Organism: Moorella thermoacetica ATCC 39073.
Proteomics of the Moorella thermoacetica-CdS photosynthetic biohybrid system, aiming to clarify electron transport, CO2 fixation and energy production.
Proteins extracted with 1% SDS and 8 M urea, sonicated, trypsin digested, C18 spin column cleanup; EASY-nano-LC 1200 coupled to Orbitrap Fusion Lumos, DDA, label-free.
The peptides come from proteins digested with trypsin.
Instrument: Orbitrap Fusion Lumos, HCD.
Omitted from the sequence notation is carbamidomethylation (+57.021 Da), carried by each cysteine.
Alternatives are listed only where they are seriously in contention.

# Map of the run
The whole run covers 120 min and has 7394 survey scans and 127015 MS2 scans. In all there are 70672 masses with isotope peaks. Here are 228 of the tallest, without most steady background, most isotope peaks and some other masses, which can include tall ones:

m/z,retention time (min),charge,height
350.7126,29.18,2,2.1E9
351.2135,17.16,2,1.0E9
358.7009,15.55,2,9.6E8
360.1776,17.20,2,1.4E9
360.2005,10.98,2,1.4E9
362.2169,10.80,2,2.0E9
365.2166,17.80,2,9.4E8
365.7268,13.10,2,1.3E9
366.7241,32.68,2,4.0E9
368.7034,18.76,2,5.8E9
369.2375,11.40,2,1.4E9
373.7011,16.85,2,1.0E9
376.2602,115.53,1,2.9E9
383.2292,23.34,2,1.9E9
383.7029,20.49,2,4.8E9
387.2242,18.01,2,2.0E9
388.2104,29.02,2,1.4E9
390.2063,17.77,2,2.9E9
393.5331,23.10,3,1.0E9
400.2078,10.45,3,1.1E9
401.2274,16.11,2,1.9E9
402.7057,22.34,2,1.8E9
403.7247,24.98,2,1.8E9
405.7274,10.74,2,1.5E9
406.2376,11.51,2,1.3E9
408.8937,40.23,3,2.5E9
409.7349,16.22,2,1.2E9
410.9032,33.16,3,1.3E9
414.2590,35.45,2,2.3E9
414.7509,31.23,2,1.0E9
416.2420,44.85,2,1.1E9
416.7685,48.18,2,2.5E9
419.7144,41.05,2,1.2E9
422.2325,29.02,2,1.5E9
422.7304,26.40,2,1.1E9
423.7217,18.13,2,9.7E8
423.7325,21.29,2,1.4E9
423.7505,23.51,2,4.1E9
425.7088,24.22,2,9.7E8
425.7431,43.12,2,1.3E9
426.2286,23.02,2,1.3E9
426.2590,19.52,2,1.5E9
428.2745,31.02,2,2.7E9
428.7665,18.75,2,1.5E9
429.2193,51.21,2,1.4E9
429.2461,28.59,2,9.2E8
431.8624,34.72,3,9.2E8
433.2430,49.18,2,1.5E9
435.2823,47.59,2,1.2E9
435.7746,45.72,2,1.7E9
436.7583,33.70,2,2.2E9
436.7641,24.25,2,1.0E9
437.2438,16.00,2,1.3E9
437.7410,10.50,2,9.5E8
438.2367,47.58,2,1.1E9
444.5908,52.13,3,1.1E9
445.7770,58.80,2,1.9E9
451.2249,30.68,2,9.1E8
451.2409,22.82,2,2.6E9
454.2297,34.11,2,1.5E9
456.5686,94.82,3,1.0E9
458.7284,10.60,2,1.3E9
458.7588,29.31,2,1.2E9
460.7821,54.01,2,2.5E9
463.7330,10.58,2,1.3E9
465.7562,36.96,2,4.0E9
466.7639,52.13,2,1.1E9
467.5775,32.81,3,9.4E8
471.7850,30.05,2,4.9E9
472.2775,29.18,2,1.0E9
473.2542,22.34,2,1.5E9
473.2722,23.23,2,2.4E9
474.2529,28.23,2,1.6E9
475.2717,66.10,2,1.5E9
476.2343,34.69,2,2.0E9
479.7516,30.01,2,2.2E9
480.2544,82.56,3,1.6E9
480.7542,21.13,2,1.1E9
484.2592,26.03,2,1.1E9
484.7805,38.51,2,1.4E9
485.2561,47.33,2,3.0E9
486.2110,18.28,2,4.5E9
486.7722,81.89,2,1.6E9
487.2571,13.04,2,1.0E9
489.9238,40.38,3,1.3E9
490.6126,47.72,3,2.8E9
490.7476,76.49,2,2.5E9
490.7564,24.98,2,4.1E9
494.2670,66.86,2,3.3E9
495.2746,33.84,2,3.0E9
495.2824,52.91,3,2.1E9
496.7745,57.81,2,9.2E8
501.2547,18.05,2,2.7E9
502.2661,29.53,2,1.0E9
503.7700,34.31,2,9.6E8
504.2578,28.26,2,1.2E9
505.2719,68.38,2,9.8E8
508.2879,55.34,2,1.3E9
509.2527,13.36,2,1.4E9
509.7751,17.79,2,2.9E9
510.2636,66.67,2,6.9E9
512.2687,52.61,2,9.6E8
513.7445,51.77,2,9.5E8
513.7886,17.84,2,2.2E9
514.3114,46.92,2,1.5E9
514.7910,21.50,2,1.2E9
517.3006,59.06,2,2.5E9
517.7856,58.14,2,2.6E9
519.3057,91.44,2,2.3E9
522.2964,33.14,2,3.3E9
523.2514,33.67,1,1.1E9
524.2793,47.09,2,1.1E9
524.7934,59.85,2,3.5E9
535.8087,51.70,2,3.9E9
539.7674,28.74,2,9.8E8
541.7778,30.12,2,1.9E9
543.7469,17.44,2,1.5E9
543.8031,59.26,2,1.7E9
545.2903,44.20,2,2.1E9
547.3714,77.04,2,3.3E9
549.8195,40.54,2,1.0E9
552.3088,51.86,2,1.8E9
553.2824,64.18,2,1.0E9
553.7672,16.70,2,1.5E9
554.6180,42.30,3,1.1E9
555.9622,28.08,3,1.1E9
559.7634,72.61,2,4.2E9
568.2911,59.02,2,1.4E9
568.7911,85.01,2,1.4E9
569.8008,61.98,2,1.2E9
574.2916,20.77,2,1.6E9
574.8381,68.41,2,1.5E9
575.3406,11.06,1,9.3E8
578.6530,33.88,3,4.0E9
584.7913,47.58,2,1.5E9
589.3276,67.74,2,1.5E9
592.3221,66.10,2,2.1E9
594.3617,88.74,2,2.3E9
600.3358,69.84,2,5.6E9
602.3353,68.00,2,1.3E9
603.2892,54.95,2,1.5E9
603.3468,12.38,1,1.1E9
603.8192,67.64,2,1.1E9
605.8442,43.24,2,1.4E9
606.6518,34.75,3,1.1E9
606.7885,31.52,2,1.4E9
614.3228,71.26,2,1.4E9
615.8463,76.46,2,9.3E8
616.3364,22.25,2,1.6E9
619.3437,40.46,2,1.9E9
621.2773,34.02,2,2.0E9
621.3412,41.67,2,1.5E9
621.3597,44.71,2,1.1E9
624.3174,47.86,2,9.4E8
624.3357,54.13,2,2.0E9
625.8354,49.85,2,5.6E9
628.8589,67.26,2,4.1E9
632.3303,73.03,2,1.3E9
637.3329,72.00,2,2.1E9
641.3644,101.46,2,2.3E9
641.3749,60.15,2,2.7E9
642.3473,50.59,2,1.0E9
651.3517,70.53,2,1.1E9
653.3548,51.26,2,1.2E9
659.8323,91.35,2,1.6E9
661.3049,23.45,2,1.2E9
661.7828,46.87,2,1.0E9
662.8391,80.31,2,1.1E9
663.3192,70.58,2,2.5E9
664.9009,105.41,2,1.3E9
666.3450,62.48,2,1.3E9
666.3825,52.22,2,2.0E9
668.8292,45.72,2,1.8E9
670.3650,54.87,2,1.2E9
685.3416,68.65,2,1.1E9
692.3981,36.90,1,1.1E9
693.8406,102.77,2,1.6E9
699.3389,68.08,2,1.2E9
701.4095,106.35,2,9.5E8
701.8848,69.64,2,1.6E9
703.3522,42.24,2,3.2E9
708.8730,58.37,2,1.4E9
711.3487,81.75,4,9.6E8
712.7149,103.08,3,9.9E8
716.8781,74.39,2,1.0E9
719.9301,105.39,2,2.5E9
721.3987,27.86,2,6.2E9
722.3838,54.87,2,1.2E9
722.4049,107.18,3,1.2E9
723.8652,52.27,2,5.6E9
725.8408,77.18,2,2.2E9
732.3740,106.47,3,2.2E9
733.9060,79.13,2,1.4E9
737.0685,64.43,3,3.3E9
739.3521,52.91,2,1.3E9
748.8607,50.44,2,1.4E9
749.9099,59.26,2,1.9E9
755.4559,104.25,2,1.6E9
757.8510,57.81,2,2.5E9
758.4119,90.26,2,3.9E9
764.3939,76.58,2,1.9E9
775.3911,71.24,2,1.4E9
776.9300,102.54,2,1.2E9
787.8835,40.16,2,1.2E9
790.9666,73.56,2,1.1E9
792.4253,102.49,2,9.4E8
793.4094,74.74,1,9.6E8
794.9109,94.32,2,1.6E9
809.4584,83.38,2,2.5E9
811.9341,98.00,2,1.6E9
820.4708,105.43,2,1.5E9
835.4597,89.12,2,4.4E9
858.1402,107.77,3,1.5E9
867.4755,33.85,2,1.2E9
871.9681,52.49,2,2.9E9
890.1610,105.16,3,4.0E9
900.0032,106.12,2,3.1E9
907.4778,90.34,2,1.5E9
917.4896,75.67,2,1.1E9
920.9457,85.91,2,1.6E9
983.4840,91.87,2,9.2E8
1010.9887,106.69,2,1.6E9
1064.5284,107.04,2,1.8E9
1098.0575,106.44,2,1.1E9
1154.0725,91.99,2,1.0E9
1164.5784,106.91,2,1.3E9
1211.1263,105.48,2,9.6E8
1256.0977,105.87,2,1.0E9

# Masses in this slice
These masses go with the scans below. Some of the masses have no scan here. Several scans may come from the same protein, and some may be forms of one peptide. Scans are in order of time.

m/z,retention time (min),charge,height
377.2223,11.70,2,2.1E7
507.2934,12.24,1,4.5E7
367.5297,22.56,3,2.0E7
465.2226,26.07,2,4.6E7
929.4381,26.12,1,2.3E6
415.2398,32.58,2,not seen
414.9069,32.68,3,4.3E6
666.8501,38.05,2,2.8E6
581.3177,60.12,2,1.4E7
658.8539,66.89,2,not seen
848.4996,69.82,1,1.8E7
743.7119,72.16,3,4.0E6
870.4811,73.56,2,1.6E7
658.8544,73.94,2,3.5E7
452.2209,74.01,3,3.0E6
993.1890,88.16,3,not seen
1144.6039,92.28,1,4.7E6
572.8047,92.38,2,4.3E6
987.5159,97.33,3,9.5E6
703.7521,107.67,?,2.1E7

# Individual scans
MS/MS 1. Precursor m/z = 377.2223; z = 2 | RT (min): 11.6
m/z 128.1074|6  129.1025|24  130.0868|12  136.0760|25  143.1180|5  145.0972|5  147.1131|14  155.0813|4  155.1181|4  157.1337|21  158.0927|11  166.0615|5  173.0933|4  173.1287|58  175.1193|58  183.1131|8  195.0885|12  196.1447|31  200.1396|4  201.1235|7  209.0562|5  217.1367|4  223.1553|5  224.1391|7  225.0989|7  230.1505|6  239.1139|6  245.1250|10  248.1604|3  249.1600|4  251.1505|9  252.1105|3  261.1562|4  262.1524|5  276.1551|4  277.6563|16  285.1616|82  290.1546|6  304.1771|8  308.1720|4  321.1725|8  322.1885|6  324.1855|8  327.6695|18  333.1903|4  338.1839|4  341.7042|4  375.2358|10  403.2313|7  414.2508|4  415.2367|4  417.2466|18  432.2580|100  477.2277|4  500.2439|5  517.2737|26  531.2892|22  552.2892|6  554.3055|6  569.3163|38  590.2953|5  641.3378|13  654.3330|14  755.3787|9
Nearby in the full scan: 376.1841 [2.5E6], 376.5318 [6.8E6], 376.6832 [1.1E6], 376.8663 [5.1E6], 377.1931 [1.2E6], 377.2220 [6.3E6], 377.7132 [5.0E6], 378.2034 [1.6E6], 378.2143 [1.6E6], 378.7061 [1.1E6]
Peak assignments:
y4	432.26
y5^2+	285.16
y1	175.12
y5	569.32
a2	157.13
internal-HG	195.09
y1-NH3	158.09
y2-NH3	245.13
y3	375.24
internal-LH	251.15
b3-H2O	304.18
b3	322.19
y5-NH3	552.29
y2	262.15
internal-LH-CO	223.16
internal-LHG	308.17
y6-NH3^2+	333.19
y4-H2O	414.25
y5-H2O^2+	276.16
y6^2+	341.70
What it could be:
* ALHGLSR - 0.99
From: Large ribosomal subunit protein uL6 (rplF, Q2RFR2)
Probably mixed in: TVATTHNLDR/3 at m/z 376.53, with b2 201.12, y3 403.23, y4 517.27, y5 654.33, y6 755.38

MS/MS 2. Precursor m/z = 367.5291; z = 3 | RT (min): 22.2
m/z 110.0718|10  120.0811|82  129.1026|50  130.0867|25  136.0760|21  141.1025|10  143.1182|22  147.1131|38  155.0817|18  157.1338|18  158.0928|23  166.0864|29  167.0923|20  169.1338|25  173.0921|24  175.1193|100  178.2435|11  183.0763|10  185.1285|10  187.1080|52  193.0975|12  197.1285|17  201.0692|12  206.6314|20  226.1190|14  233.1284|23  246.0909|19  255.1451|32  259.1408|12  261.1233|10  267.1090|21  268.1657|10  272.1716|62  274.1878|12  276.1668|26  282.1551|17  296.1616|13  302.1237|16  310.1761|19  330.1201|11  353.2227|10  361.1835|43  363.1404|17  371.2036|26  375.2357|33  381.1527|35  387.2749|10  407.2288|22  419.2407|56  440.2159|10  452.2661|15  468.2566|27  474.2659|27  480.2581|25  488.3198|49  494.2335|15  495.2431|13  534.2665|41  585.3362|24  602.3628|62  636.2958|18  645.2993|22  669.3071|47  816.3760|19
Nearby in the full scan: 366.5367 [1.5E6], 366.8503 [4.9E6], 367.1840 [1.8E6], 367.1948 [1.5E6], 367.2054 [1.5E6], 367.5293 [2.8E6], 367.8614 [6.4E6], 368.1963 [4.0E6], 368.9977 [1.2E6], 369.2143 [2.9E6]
Peak assignments:
a2	187.11
y1-H2O	129.10
y1	147.11
b4	468.26
b3	371.20
y1-NH3	130.09
y3	407.23
Y immonium	136.08
y2	310.18
b4-NH3^2+	226.12
y7^3+	296.16
What it could be:
* DVRPPEPYK - 0.80
From: Large ribosomal subunit protein uL6 (rplF, Q2RFR2), if the peptide is right
Probably mixed in: EHNLMIGER/3 at m/z 366.85, with y1 175.12, b2 267.11, y3 361.18, b3 381.15, y4 474.27, b4 494.23

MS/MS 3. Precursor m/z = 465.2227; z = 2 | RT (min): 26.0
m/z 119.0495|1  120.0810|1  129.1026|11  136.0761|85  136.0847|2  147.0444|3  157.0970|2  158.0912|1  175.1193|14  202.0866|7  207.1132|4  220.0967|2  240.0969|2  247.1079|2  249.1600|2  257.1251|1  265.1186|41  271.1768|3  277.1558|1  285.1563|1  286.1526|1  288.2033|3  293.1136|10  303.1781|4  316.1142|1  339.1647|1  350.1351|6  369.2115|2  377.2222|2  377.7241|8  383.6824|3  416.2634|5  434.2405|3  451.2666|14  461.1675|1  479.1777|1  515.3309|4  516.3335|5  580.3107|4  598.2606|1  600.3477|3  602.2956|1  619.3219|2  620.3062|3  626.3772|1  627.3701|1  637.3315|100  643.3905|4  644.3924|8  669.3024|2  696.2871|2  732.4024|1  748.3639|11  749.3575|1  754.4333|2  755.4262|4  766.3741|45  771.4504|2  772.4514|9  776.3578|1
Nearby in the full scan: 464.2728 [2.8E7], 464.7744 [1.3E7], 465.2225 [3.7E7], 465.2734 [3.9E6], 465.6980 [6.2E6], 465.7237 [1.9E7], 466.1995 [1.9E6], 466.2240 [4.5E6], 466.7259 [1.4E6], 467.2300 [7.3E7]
Peak assignments:
y5	637.33
Y immonium	136.08
y6	766.37
a2	265.12
y1	175.12
y3	451.27
y6-H2O	748.36
b2	293.11
b3	350.14
y4	580.31
y2	288.20
y2-NH3	271.18
y3-NH3	434.24
y5-NH3	620.31
y5-H2O	619.32
internal-YI-CO	249.16
y1-NH3	158.09
b4	479.18
b4-H2O	461.17
internal-YI	277.16
internal-EGE	316.11
What it could be:
* YEGEYIR - 0.99
From: Large ribosomal subunit protein uL6 (rplF, Q2RFR2)
Probably mixed in: GVQQVLQR/2 at m/z 464.27, with b2 157.10, b3 285.16, y2 303.18, y3 416.26, y4 515.33, y5 643.39, y6 771.45

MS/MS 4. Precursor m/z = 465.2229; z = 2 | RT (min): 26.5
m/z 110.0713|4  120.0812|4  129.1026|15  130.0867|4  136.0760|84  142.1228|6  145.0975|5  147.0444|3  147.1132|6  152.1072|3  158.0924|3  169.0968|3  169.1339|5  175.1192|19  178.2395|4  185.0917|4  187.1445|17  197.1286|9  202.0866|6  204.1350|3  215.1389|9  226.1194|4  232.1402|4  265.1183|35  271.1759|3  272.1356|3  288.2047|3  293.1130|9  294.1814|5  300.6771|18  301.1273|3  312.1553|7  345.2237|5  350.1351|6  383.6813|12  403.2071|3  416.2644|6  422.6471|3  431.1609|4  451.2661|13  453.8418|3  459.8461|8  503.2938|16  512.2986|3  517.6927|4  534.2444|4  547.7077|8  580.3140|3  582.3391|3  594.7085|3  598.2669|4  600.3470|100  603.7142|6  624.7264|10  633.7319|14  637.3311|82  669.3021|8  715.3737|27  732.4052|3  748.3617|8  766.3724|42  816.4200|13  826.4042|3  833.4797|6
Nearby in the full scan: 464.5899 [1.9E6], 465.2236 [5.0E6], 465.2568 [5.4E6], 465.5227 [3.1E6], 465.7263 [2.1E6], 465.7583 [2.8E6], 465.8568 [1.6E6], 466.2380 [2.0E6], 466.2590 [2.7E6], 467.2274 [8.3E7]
Same precursor as scan 3 and at about the same time. Shared peaks include scan 3's b2, b3, y1, y2, y3, y4, y5 and y6.
Peak assignments:
Y immonium	136.08
y5	637.33
y6	766.37
a2	265.12
y1	175.12
y3	451.27
b2	293.11
y6-H2O	748.36
b3	350.14
y2-NH3	271.18
y4	580.31
y1-NH3	158.09
y2	288.20
What it could be:
* YEGEYIR - 0.99
From: Large ribosomal subunit protein uL6 (rplF, Q2RFR2)
Probably mixed in: LTDPSAIGR/2 at m/z 465.26, with b2 215.14, y2 232.14, y3 345.22, y4 416.26, y5 503.29, y6 600.35, y7 715.37, y8 816.42

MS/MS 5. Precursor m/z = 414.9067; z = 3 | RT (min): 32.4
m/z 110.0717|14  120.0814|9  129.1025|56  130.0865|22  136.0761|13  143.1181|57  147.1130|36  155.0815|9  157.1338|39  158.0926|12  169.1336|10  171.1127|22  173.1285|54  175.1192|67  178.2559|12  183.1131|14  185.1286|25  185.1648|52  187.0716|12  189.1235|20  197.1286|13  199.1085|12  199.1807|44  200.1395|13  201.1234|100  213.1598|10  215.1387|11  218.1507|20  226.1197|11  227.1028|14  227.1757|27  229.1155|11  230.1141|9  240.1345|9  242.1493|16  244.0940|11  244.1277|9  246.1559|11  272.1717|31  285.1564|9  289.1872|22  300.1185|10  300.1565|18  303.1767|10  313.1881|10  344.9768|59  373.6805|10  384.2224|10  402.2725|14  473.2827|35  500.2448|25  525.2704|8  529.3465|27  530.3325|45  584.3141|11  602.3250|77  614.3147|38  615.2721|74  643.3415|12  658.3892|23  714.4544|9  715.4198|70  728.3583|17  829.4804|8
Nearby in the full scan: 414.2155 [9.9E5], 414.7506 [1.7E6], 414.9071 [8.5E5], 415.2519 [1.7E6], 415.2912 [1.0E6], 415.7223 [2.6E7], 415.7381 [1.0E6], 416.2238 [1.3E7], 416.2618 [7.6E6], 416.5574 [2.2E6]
Peak assignments:
y2-NH3	201.12
a2	143.12
y1-H2O	129.10
y6	530.33
b6	614.31
y1	147.11
b2	171.11
y1-NH3	130.09
y3	289.19
y2	218.15
internal-EAV	300.16
internal-GAL	242.15
y4	402.27
y2-H2O	200.14
b4-NH3^2+	199.11
internal-GALA	313.19
y9	829.48
b5-H2O	525.27
What it could be:
* GIDKEAVGALAAK - 0.99
From: Large ribosomal subunit protein uL6 (rplF, Q2RFR2)

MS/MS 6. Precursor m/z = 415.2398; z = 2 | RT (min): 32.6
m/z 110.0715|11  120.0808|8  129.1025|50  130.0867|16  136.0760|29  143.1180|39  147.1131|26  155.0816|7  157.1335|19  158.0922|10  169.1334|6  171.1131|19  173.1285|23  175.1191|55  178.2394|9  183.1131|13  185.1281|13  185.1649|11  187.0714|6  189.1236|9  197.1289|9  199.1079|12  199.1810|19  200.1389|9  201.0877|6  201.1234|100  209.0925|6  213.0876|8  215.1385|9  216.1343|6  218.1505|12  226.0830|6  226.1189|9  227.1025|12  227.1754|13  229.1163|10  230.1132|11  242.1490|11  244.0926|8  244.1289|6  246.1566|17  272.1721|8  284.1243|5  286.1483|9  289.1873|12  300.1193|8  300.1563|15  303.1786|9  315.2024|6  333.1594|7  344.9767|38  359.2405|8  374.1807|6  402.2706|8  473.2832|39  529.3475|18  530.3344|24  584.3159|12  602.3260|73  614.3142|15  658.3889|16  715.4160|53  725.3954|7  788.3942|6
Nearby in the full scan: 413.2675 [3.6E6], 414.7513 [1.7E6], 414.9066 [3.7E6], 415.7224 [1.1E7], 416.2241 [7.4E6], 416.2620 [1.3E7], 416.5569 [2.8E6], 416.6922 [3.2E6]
Compared with scan 5, the neutral mass is about 413.23 Da lighter. The peaks in common include scan 5's y1, y2, y3, y4 and y6. Shifted by that mass: scan 5's b6 to 201.09 (b2 here).
Peak assignments:
y2-NH3	201.12
y1-H2O	129.10
y1	147.11
y6	530.33
y1-NH3	130.09
b3	300.16
y2	218.15
y3	289.19
internal-GAL	242.15
y2-H2O	200.14
y4	402.27
y7^2+	315.20
b2	201.09
What it could be:
* EAVGALAAK - 0.75
From: Large ribosomal subunit protein uL6 (rplF, Q2RFR2), if the peptide is right
Probably mixed in: DLENIAR/2 at m/z 415.72, with y1 175.12, y2 246.16, y3 359.24, y4 473.28, y5 602.33, y6 715.42

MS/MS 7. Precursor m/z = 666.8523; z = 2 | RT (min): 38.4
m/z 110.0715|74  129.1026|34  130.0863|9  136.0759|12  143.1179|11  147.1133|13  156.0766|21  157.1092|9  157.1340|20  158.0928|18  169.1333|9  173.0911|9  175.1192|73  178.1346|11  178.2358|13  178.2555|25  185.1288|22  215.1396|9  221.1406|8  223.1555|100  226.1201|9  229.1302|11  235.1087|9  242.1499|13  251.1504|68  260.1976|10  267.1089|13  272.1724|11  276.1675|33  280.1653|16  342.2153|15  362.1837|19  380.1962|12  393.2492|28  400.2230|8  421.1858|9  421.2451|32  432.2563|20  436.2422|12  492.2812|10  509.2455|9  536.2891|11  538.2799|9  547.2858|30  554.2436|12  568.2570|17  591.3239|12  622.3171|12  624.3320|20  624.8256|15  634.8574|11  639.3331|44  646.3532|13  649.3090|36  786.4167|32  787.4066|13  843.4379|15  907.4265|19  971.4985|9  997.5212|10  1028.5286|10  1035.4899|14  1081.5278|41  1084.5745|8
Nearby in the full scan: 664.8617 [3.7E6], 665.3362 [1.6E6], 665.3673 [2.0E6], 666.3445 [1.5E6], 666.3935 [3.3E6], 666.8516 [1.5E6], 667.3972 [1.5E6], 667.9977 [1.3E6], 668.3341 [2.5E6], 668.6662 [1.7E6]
Peak assignments:
y1	175.12
y2	276.17
b7	786.42
y5	547.29
b2	185.13
a2	157.13
y4	432.26
y8	907.43
y1-NH3	158.09
y8-CH4SO	843.44
y9	1035.49
y6	646.35
y9-H2O^2+	509.25
y9-CH4SO	971.50
y1-H2O	157.11
y10-CH4SO	1084.57
What it could be:
* ALLQNM[Oxidation]VDGVTR - 0.99
From: Large ribosomal subunit protein uL6 (rplF, Q2RFR2)

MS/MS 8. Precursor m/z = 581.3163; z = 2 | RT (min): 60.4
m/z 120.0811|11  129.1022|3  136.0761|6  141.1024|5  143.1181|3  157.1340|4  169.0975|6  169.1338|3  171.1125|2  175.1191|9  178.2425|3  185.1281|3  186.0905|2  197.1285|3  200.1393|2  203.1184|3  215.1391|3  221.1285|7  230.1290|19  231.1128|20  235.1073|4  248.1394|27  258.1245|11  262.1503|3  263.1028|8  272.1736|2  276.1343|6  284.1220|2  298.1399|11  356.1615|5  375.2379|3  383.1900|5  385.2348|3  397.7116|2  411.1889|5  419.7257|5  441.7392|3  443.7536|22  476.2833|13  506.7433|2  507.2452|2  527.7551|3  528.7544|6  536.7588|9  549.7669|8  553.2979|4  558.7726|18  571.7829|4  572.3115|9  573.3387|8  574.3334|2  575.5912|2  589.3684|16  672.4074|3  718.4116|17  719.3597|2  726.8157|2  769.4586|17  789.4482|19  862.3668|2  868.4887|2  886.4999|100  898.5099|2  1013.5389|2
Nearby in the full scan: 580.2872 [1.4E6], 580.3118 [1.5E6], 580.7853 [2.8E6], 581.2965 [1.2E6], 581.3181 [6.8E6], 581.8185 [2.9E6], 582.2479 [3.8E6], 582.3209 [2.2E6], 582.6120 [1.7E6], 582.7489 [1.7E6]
Peak assignments:
y8	886.50
a2	248.14
y8^2+	443.75
y7	789.45
y6	718.41
y5	589.37
y4	476.28
internal-PAE	298.14
F immonium	120.08
b2-H2O	258.12
y1	175.12
p-H2O^2+	572.31
internal-PA	169.10
b2	276.13
internal-PA-CO	141.10
b3-NH3	356.16
internal-IT-H2O	197.13
y2	262.15
y3	375.24
internal-IT	215.14
y8-H2O	868.49
What it could be:
* QFPAEITISR - 0.99
From: Large ribosomal subunit protein uL6 (rplF, Q2RFR2)

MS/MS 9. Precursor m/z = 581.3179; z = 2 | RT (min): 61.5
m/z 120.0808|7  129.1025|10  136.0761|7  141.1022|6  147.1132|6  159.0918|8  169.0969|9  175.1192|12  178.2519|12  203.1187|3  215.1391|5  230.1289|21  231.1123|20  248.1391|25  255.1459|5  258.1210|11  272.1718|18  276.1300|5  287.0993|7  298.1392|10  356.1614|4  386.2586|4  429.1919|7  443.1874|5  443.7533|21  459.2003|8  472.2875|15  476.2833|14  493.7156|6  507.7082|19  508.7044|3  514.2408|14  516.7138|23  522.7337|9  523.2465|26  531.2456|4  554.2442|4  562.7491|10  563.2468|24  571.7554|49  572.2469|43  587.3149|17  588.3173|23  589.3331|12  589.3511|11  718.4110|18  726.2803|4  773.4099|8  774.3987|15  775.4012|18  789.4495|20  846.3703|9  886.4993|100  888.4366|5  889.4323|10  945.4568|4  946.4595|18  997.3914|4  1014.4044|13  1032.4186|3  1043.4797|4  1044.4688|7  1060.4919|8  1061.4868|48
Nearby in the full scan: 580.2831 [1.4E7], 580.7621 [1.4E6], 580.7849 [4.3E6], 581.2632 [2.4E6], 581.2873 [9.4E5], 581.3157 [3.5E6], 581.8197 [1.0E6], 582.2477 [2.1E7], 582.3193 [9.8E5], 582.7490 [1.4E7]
The same precursor as scan 8. The peaks in common include that scan's y1, y4, y6, y7, y8 and y8^2+.
Peak assignments:
y8	886.50
a2	248.14
y8^2+	443.75
y7	789.45
y6	718.41
y4	476.28
y1	175.12
b2-H2O	258.12
internal-PAE	298.14
F immonium	120.08
b3-NH3	356.16
What it could be:
* QFPAEITISR - 0.99
From: Large ribosomal subunit protein uL6 (rplF, Q2RFR2)

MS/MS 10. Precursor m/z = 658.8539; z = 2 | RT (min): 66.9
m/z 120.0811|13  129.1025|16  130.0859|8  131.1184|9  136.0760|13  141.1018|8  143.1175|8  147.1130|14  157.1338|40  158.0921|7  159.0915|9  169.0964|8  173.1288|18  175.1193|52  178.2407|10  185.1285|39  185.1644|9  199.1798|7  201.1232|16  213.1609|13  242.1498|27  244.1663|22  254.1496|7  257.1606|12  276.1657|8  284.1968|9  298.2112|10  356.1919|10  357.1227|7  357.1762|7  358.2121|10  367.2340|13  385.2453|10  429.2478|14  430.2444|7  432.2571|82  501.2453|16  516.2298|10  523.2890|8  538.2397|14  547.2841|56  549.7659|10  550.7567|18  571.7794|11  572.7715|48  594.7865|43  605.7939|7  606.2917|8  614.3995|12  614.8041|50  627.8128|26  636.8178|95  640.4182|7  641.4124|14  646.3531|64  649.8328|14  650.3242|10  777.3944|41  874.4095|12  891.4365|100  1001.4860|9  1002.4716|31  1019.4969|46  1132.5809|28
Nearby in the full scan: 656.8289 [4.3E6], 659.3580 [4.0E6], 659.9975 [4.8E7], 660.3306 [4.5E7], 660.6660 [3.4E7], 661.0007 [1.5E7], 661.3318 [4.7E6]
Against scan 7, the neutral mass is about 16.00 Da lighter. Recurring here: that scan's b2, y1, y2, y4, y5 and y6. Shifted by that mass: scan 7's y8 to 891.44, y9 to 1019.50.
Peak assignments:
y8	891.44
y4	432.26
y6	646.35
y5	547.28
y1	175.12
y9	1019.50
y7	777.39
a2	157.13
b2	185.13
y9-NH3	1002.47
y10	1132.58
internal-LQ	242.15
internal-VT-CO	173.13
y9-H2O^2+	501.25
internal-VT	201.12
y8-NH3	874.41
y3-NH3	358.21
b3	298.21
internal-LQN	356.19
y9-H2O	1001.49
y2	276.17
b5-NH3	523.29
y1-NH3	158.09
What it could be:
* ALLQNMVDGVTR - 0.99
From: Large ribosomal subunit protein uL6 (rplF, Q2RFR2)

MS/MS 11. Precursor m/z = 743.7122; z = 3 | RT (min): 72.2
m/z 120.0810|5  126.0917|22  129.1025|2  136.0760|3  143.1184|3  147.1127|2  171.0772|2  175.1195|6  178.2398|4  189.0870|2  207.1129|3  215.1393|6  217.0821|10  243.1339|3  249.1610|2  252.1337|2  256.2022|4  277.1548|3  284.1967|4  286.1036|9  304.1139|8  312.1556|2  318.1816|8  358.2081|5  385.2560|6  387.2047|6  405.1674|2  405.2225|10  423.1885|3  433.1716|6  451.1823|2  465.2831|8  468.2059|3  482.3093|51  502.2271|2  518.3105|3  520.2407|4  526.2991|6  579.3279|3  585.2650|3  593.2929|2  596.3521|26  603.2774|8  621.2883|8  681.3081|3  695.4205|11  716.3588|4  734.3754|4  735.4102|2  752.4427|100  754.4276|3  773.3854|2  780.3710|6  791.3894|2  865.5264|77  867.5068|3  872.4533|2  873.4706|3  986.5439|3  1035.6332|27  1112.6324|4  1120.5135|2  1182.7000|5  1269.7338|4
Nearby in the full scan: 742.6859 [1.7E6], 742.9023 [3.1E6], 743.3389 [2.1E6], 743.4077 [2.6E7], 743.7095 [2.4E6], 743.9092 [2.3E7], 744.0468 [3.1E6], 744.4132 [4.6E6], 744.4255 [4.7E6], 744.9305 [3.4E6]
Peak assignments:
b7	780.37
y5	526.30
y3	358.21
y8	867.51
b6	681.31
y1-H2O	129.10
b11	1120.51
y1	147.11
What it could be:
* SHPVEMVPGEGLEIEVPAPNK - 0.55
From: Large ribosomal subunit protein uL6 (rplF, Q2RFR2), if the peptide is right

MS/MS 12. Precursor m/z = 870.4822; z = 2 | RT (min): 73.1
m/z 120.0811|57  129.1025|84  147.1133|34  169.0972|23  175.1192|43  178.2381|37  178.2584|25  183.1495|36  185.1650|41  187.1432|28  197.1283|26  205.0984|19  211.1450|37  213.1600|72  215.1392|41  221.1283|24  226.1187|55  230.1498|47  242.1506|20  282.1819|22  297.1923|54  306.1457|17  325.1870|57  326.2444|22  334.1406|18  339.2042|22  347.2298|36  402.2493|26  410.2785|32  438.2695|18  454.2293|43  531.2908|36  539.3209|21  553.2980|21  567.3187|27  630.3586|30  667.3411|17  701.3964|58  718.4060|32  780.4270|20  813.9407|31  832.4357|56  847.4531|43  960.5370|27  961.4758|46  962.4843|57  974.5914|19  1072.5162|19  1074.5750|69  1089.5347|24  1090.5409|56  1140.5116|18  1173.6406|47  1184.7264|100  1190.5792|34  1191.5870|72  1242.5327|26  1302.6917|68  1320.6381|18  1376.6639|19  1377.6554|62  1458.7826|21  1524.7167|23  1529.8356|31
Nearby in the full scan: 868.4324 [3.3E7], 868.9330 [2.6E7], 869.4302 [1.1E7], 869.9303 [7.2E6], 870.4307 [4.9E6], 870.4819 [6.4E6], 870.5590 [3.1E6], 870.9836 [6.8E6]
Peak assignments:
y1-H2O	129.10
y10	1074.58
y12	1302.69
internal-PAGV	325.19
internal-PAG	226.12
y11	1173.64
internal-PAGVE	454.23
y8	847.45
b2	211.15
a2	183.15
y3	347.23
y1	147.11
a5	410.28
y7	718.41
y16^2+	813.94
y15	1529.84
b6	567.32
y9	960.54
b4	339.20
b3	282.18
a6	539.32
y14	1458.78
internal-PAGVEV	553.30
b8	780.43
b5	438.27
What it could be:
* IPAGVEVNIEGNTVTVK - 0.99
From: Large ribosomal subunit protein uL6 (rplF, Q2RFR2)
Probably mixed in: LTFGETQEMAVEQVR/2 at m/z 869.43, with y1 175.12, b2 215.14, y3 402.25, y4 531.29, y5 630.36, y6 701.40, y7 832.44, y8 961.48, y9 1089.53, y10 1190.58

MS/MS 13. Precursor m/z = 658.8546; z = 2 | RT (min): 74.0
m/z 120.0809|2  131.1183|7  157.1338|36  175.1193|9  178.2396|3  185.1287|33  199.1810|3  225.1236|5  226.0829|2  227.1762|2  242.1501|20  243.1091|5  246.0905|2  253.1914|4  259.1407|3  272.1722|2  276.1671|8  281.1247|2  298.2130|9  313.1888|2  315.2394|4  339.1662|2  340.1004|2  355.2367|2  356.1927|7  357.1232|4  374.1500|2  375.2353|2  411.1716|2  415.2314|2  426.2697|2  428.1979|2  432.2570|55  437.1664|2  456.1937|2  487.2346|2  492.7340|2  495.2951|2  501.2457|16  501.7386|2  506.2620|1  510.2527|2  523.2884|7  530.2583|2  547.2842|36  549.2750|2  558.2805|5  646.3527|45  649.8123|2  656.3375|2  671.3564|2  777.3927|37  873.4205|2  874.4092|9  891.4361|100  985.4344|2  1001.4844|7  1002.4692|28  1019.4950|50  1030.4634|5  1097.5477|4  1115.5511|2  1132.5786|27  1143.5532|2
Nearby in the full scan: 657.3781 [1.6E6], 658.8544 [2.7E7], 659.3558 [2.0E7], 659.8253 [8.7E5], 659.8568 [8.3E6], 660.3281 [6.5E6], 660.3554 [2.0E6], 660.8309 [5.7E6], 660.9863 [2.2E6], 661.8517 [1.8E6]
The same precursor as scan 10, but 7 min later. Shared peaks include scan 10's y2, y4, y5, y6, y7, y8, y9 and y10.
Peak assignments:
y8	891.44
y4	432.26
y9	1019.50
y6	646.35
y7	777.39
a2	157.13
y5	547.28
b2	185.13
y9-NH3	1002.47
y10	1132.58
internal-LQ	242.15
y9-H2O^2+	501.25
y8-NH3	874.41
b3	298.21
y1	175.12
y2	276.17
y9-H2O	1001.48
internal-LQN	356.19
b5-NH3	523.29
internal-QN	243.11
y10-NH3^2+	558.28
internal-LL-CO	199.18
y2-NH3	259.14
internal-LL	227.18
b6	671.36
internal-QNM	374.15
internal-NM	246.09
internal-LLQ	355.24
b4	426.27
y9-NH3^2+	501.74
y10-NH3	1115.55
y9^2+	510.25
y5-NH3	530.26
internal-LQNM	487.23
y3	375.24
y8-H2O	873.42
y4-NH3	415.23
What it could be:
* ALLQNMVDGVTR - 0.99
From: Large ribosomal subunit protein uL6 (rplF, Q2RFR2)

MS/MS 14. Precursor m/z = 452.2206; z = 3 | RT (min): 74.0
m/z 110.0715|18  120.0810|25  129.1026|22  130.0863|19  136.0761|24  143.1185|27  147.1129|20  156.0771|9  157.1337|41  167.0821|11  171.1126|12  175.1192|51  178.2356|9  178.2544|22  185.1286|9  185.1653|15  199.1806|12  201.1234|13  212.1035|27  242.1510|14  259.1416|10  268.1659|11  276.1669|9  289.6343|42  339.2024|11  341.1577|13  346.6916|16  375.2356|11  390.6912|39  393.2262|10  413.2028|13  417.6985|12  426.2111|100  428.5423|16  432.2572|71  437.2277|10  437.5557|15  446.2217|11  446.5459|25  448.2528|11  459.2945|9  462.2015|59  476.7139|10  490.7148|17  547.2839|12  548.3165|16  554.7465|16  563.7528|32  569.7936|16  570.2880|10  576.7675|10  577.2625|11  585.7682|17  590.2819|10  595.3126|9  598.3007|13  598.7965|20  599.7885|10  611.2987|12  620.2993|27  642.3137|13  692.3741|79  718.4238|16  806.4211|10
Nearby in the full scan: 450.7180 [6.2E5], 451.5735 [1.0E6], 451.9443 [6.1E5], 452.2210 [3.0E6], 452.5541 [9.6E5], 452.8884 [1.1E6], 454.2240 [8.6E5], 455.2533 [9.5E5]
Against scan 13, the neutral mass is about 37.95 Da heavier. Shared peaks include scan 13's b2, y1, y2, y3 and y4.
Peak assignments:
y4	432.26
y1	175.12
a2	157.13
p-NH3^3+	446.55
y10^2+	585.77
y11^3+	428.54
y11^2+	642.31
p-H2O^3+	446.22
y3	375.24
y10-H2O^2+	576.77
y2-NH3	259.14
y2	276.17
b2	185.13
What it could be:
* ALLQNMVDGVTR, carrying a calcium ion in place of two protons (+37.947 Da) at an undetermined site - 0.90
From: Large ribosomal subunit protein uL6 (rplF, Q2RFR2)

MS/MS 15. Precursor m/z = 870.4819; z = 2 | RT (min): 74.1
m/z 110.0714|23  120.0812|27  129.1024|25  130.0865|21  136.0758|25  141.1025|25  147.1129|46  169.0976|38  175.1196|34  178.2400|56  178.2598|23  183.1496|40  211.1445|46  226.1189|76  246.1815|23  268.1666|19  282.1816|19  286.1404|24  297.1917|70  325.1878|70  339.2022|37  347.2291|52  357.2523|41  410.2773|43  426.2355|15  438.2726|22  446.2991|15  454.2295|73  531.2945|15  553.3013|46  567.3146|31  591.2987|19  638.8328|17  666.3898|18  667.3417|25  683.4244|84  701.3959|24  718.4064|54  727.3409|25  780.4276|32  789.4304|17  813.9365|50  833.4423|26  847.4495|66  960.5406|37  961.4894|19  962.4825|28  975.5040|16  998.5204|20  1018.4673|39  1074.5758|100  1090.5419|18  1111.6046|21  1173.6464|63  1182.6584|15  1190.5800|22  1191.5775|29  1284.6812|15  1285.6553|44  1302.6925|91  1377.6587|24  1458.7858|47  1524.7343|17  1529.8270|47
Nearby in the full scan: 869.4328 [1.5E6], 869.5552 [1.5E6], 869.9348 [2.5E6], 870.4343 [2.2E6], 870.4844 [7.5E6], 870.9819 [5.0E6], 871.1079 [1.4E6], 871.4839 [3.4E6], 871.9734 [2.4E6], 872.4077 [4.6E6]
The same precursor as scan 12. Shared peaks include that scan's y8, y9, y10, y11, y12, y14, y15 and y16^2+.
Peak assignments:
y10	1074.58
y12	1302.69
internal-PAG	226.12
internal-PAGVE	454.23
internal-PAGV	325.19
y8	847.45
y11	1173.65
y7	718.41
y3	347.23
y16^2+	813.94
y14	1458.79
y15	1529.83
b2	211.14
internal-PAGVEV	553.30
y1	147.11
y12-NH3	1285.66
a5	410.28
a2	183.15
internal-PA	169.10
b4	339.20
y9	960.54
b8	780.43
b6	567.31
internal-PA-CO	141.10
y1-H2O	129.10
internal-GVE	286.14
y2	246.18
b5	438.27
y1-NH3	130.09
b3	282.18
b7	666.39
y4	446.30
y12-H2O	1284.68
What it could be:
* IPAGVEVNIEGNTVTVK - 0.99
From: Large ribosomal subunit protein uL6 (rplF, Q2RFR2)

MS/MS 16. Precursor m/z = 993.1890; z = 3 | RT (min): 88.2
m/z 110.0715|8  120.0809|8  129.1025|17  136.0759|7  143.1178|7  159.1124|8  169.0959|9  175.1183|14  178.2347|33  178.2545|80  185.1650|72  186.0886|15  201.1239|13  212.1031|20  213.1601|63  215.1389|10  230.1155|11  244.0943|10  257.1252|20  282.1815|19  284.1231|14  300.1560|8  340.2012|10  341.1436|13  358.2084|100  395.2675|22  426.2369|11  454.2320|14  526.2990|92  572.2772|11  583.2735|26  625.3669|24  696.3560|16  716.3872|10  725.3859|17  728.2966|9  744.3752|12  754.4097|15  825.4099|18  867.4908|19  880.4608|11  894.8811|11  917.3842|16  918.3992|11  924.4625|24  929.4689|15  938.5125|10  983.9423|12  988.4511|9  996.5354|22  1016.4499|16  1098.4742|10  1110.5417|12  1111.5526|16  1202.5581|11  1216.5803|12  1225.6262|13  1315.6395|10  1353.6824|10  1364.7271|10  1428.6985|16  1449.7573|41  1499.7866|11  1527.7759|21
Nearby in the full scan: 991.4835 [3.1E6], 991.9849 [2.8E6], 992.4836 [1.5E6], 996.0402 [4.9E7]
Peak assignments:
y3	358.21
y5	526.30
a2	185.17
b2	213.16
y14	1449.76
internal-PGEGLE	583.27
y6	625.37
b4-H2O	395.27
y9	996.54
b14	1527.78
internal-PN	212.10
y8	867.49
y14^2+	725.39
y1-H2O	129.10
y7	754.41
internal-PGEGL	454.23
internal-PGE	284.12
internal-LS	201.12
internal-PGEG	341.14
a14	1499.79
internal-PVEM[Oxidation]V	572.28
b9-H2O	938.51
b13-CH4SO	1364.73
internal-GEG	244.09
internal-PA	169.10
internal-EGL	300.16
H immonium	110.07
Y immonium	136.08
What it could be:
* LVLSVGYSHPVEM[Oxidation]VPGEGLEIEVPAPNK via the M+1 peak - 0.90
From: Large ribosomal subunit protein uL6 (rplF, Q2RFR2)

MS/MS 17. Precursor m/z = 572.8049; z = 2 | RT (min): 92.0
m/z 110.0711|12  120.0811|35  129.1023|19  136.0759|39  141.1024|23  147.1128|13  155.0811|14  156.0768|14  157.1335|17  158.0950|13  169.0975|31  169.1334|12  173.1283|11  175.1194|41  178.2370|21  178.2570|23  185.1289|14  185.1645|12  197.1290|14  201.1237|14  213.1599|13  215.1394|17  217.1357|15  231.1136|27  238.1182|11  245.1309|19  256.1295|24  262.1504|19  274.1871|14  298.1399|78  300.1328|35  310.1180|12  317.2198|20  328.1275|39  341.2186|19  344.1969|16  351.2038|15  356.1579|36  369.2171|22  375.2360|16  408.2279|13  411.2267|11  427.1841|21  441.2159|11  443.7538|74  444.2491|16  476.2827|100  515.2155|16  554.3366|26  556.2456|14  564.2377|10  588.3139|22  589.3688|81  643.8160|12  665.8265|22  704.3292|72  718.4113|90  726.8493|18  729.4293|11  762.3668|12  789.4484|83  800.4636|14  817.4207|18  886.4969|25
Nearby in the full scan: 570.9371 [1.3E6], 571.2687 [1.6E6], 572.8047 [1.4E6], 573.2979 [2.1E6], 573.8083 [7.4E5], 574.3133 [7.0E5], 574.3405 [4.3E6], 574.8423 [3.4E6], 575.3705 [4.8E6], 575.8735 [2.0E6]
Relative to scan 8, this peptide measures about 17.02 Da lighter. Recurring here: that scan's y2, y3, y4, y5, y6, y7, y8 and y8^2+.
Peak assignments:
y4	476.28
y6	718.41
y7	789.45
y5	589.37
internal-PAE	298.14
y8^2+	443.75
y1	175.12
b3	356.16
F immonium	120.08
a2	231.11
y8	886.50
y2	262.15
y3	375.24
b5	556.25
y1-NH3	158.10
internal-PAEI	411.23
What it could be:
* [Gln->pyro-Glu]-QFPAEITISR - 0.99
From: Large ribosomal subunit protein uL6 (rplF, Q2RFR2)

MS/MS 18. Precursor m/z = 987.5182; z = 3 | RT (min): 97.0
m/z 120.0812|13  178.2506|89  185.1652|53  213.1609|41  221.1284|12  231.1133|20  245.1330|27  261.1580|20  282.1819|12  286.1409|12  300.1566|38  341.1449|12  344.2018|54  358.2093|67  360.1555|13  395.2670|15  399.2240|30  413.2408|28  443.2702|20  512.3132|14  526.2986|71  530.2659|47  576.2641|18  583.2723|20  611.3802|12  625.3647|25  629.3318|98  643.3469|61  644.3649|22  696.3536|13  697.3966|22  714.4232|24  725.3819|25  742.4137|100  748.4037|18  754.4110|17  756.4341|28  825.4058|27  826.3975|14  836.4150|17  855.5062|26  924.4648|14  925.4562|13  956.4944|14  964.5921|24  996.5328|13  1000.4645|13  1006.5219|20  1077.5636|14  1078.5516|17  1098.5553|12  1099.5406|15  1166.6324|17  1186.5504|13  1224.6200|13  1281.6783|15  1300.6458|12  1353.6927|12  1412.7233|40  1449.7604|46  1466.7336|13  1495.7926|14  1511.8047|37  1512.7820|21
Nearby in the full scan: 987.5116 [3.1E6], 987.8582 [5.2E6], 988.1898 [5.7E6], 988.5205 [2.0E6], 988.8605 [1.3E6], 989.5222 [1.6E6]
Peak assignments:
y5	526.30
y3	358.21
a2	185.17
y14	1449.76
b2	213.16
b13	1412.72
internal-EGL	300.16
b14	1511.80
internal-GLEI	413.24
y6	625.36
y14^2+	725.38
b7-H2O	714.42
y2	261.16
internal-PGEGLE	583.27
y11	1166.63
y7	754.41
b4-H2O	395.27
b12	1281.68
y9	996.53
internal-PGEG	341.14
What it could be:
* LVLSVGYSHPVEMVPGEGLEIEVPAPNK - 0.90
From: Large ribosomal subunit protein uL6 (rplF, Q2RFR2)
Probably mixed in: FTEEGGQFAGLFIDEANK/2 at m/z 986.97, with y5 576.26, y7 836.42, y9 1006.52, y10 1077.56, y11 1224.62, y14 1466.73

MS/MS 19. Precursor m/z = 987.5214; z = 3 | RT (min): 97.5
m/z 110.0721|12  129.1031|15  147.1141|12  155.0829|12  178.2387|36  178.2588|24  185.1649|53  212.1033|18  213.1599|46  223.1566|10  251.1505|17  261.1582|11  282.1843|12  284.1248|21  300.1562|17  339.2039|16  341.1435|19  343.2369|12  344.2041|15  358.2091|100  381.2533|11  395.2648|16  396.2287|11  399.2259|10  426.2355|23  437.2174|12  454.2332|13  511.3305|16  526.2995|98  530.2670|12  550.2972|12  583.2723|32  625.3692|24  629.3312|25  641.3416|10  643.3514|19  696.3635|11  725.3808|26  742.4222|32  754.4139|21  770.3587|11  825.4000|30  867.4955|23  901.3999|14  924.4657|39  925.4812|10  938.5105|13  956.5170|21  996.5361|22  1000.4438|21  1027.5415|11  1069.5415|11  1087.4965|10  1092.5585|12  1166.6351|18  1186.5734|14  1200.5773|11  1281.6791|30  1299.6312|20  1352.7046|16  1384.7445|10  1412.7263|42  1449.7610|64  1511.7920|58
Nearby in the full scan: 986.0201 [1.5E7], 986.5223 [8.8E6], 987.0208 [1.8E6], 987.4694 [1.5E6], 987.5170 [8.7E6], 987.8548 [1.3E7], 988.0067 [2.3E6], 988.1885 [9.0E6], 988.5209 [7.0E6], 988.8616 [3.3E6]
Same precursor as scan 18. Shared peaks include that scan's y3, y5, y6, y7, y9, y11, y14 and y14^2+.
Peak assignments:
y3	358.21
y5	526.30
y14	1449.76
b14	1511.79
a2	185.16
b2	213.16
b13	1412.73
internal-PGEGLE	583.27
b12	1281.68
y14^2+	725.38
y6	625.37
y8	867.50
y9	996.54
b9	956.52
y7	754.41
internal-PGE	284.12
internal-PGEG	341.14
internal-PN	212.10
y11	1166.64
internal-EGL	300.16
b4-H2O	395.26
y13	1352.70
y1-H2O	129.10
internal-PGEGL	454.23
b9-H2O	938.51
internal-PG	155.08
y1	147.11
H immonium	110.07
y2	261.16
b12^2+	641.34
What it could be:
* LVLSVGYSHPVEMVPGEGLEIEVPAPNK - 0.99
From: Large ribosomal subunit protein uL6 (rplF, Q2RFR2)

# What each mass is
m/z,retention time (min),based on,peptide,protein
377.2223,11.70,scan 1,ALHGLSR,rplF
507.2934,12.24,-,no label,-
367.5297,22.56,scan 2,DVRPPEPYK (uncertain),"rplF, if the peptide is right"
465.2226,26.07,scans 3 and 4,YEGEYIR,rplF
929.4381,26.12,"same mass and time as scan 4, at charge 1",YEGEYIR,rplF
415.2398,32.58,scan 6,EAVGALAAK (uncertain),"rplF, if the peptide is right"
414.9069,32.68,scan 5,GIDKEAVGALAAK,rplF
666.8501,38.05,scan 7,ALLQNM[Oxidation]VDGVTR,rplF
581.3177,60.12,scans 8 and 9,QFPAEITISR,rplF
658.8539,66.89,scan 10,ALLQNMVDGVTR,rplF
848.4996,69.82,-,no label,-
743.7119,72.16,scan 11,SHPVEMVPGEGLEIEVPAPNK (uncertain),"rplF, if the peptide is right"
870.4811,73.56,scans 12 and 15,IPAGVEVNIEGNTVTVK,rplF
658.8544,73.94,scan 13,ALLQNMVDGVTR,rplF
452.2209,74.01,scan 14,"ALLQNMVDGVTR, carrying a calcium ion in place of two protons (+37.947 Da) at an undetermined site",rplF
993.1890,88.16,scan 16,LVLSVGYSHPVEM[Oxidation]VPGEGLEIEVPAPNK via the M+1 peak,rplF
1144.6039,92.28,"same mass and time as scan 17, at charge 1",[Gln->pyro-Glu]-QFPAEITISR,rplF
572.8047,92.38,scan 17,[Gln->pyro-Glu]-QFPAEITISR,rplF
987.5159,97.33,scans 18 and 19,LVLSVGYSHPVEMVPGEGLEIEVPAPNK,rplF
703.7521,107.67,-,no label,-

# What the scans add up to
- Scans 1, 3, 4, 5, 7, 8, 9, 10, 12, 13, 14, 15, 16, 17, 18 and 19: 7 peptides of Large ribosomal subunit protein uL6 (rplF, Q2RFR2). These scans cover residues 11-27, 36-45, 63-81, 103-130, 135-147 and 164-170 of its 183 residues. Scans 2, 6 and 11 may belong here too.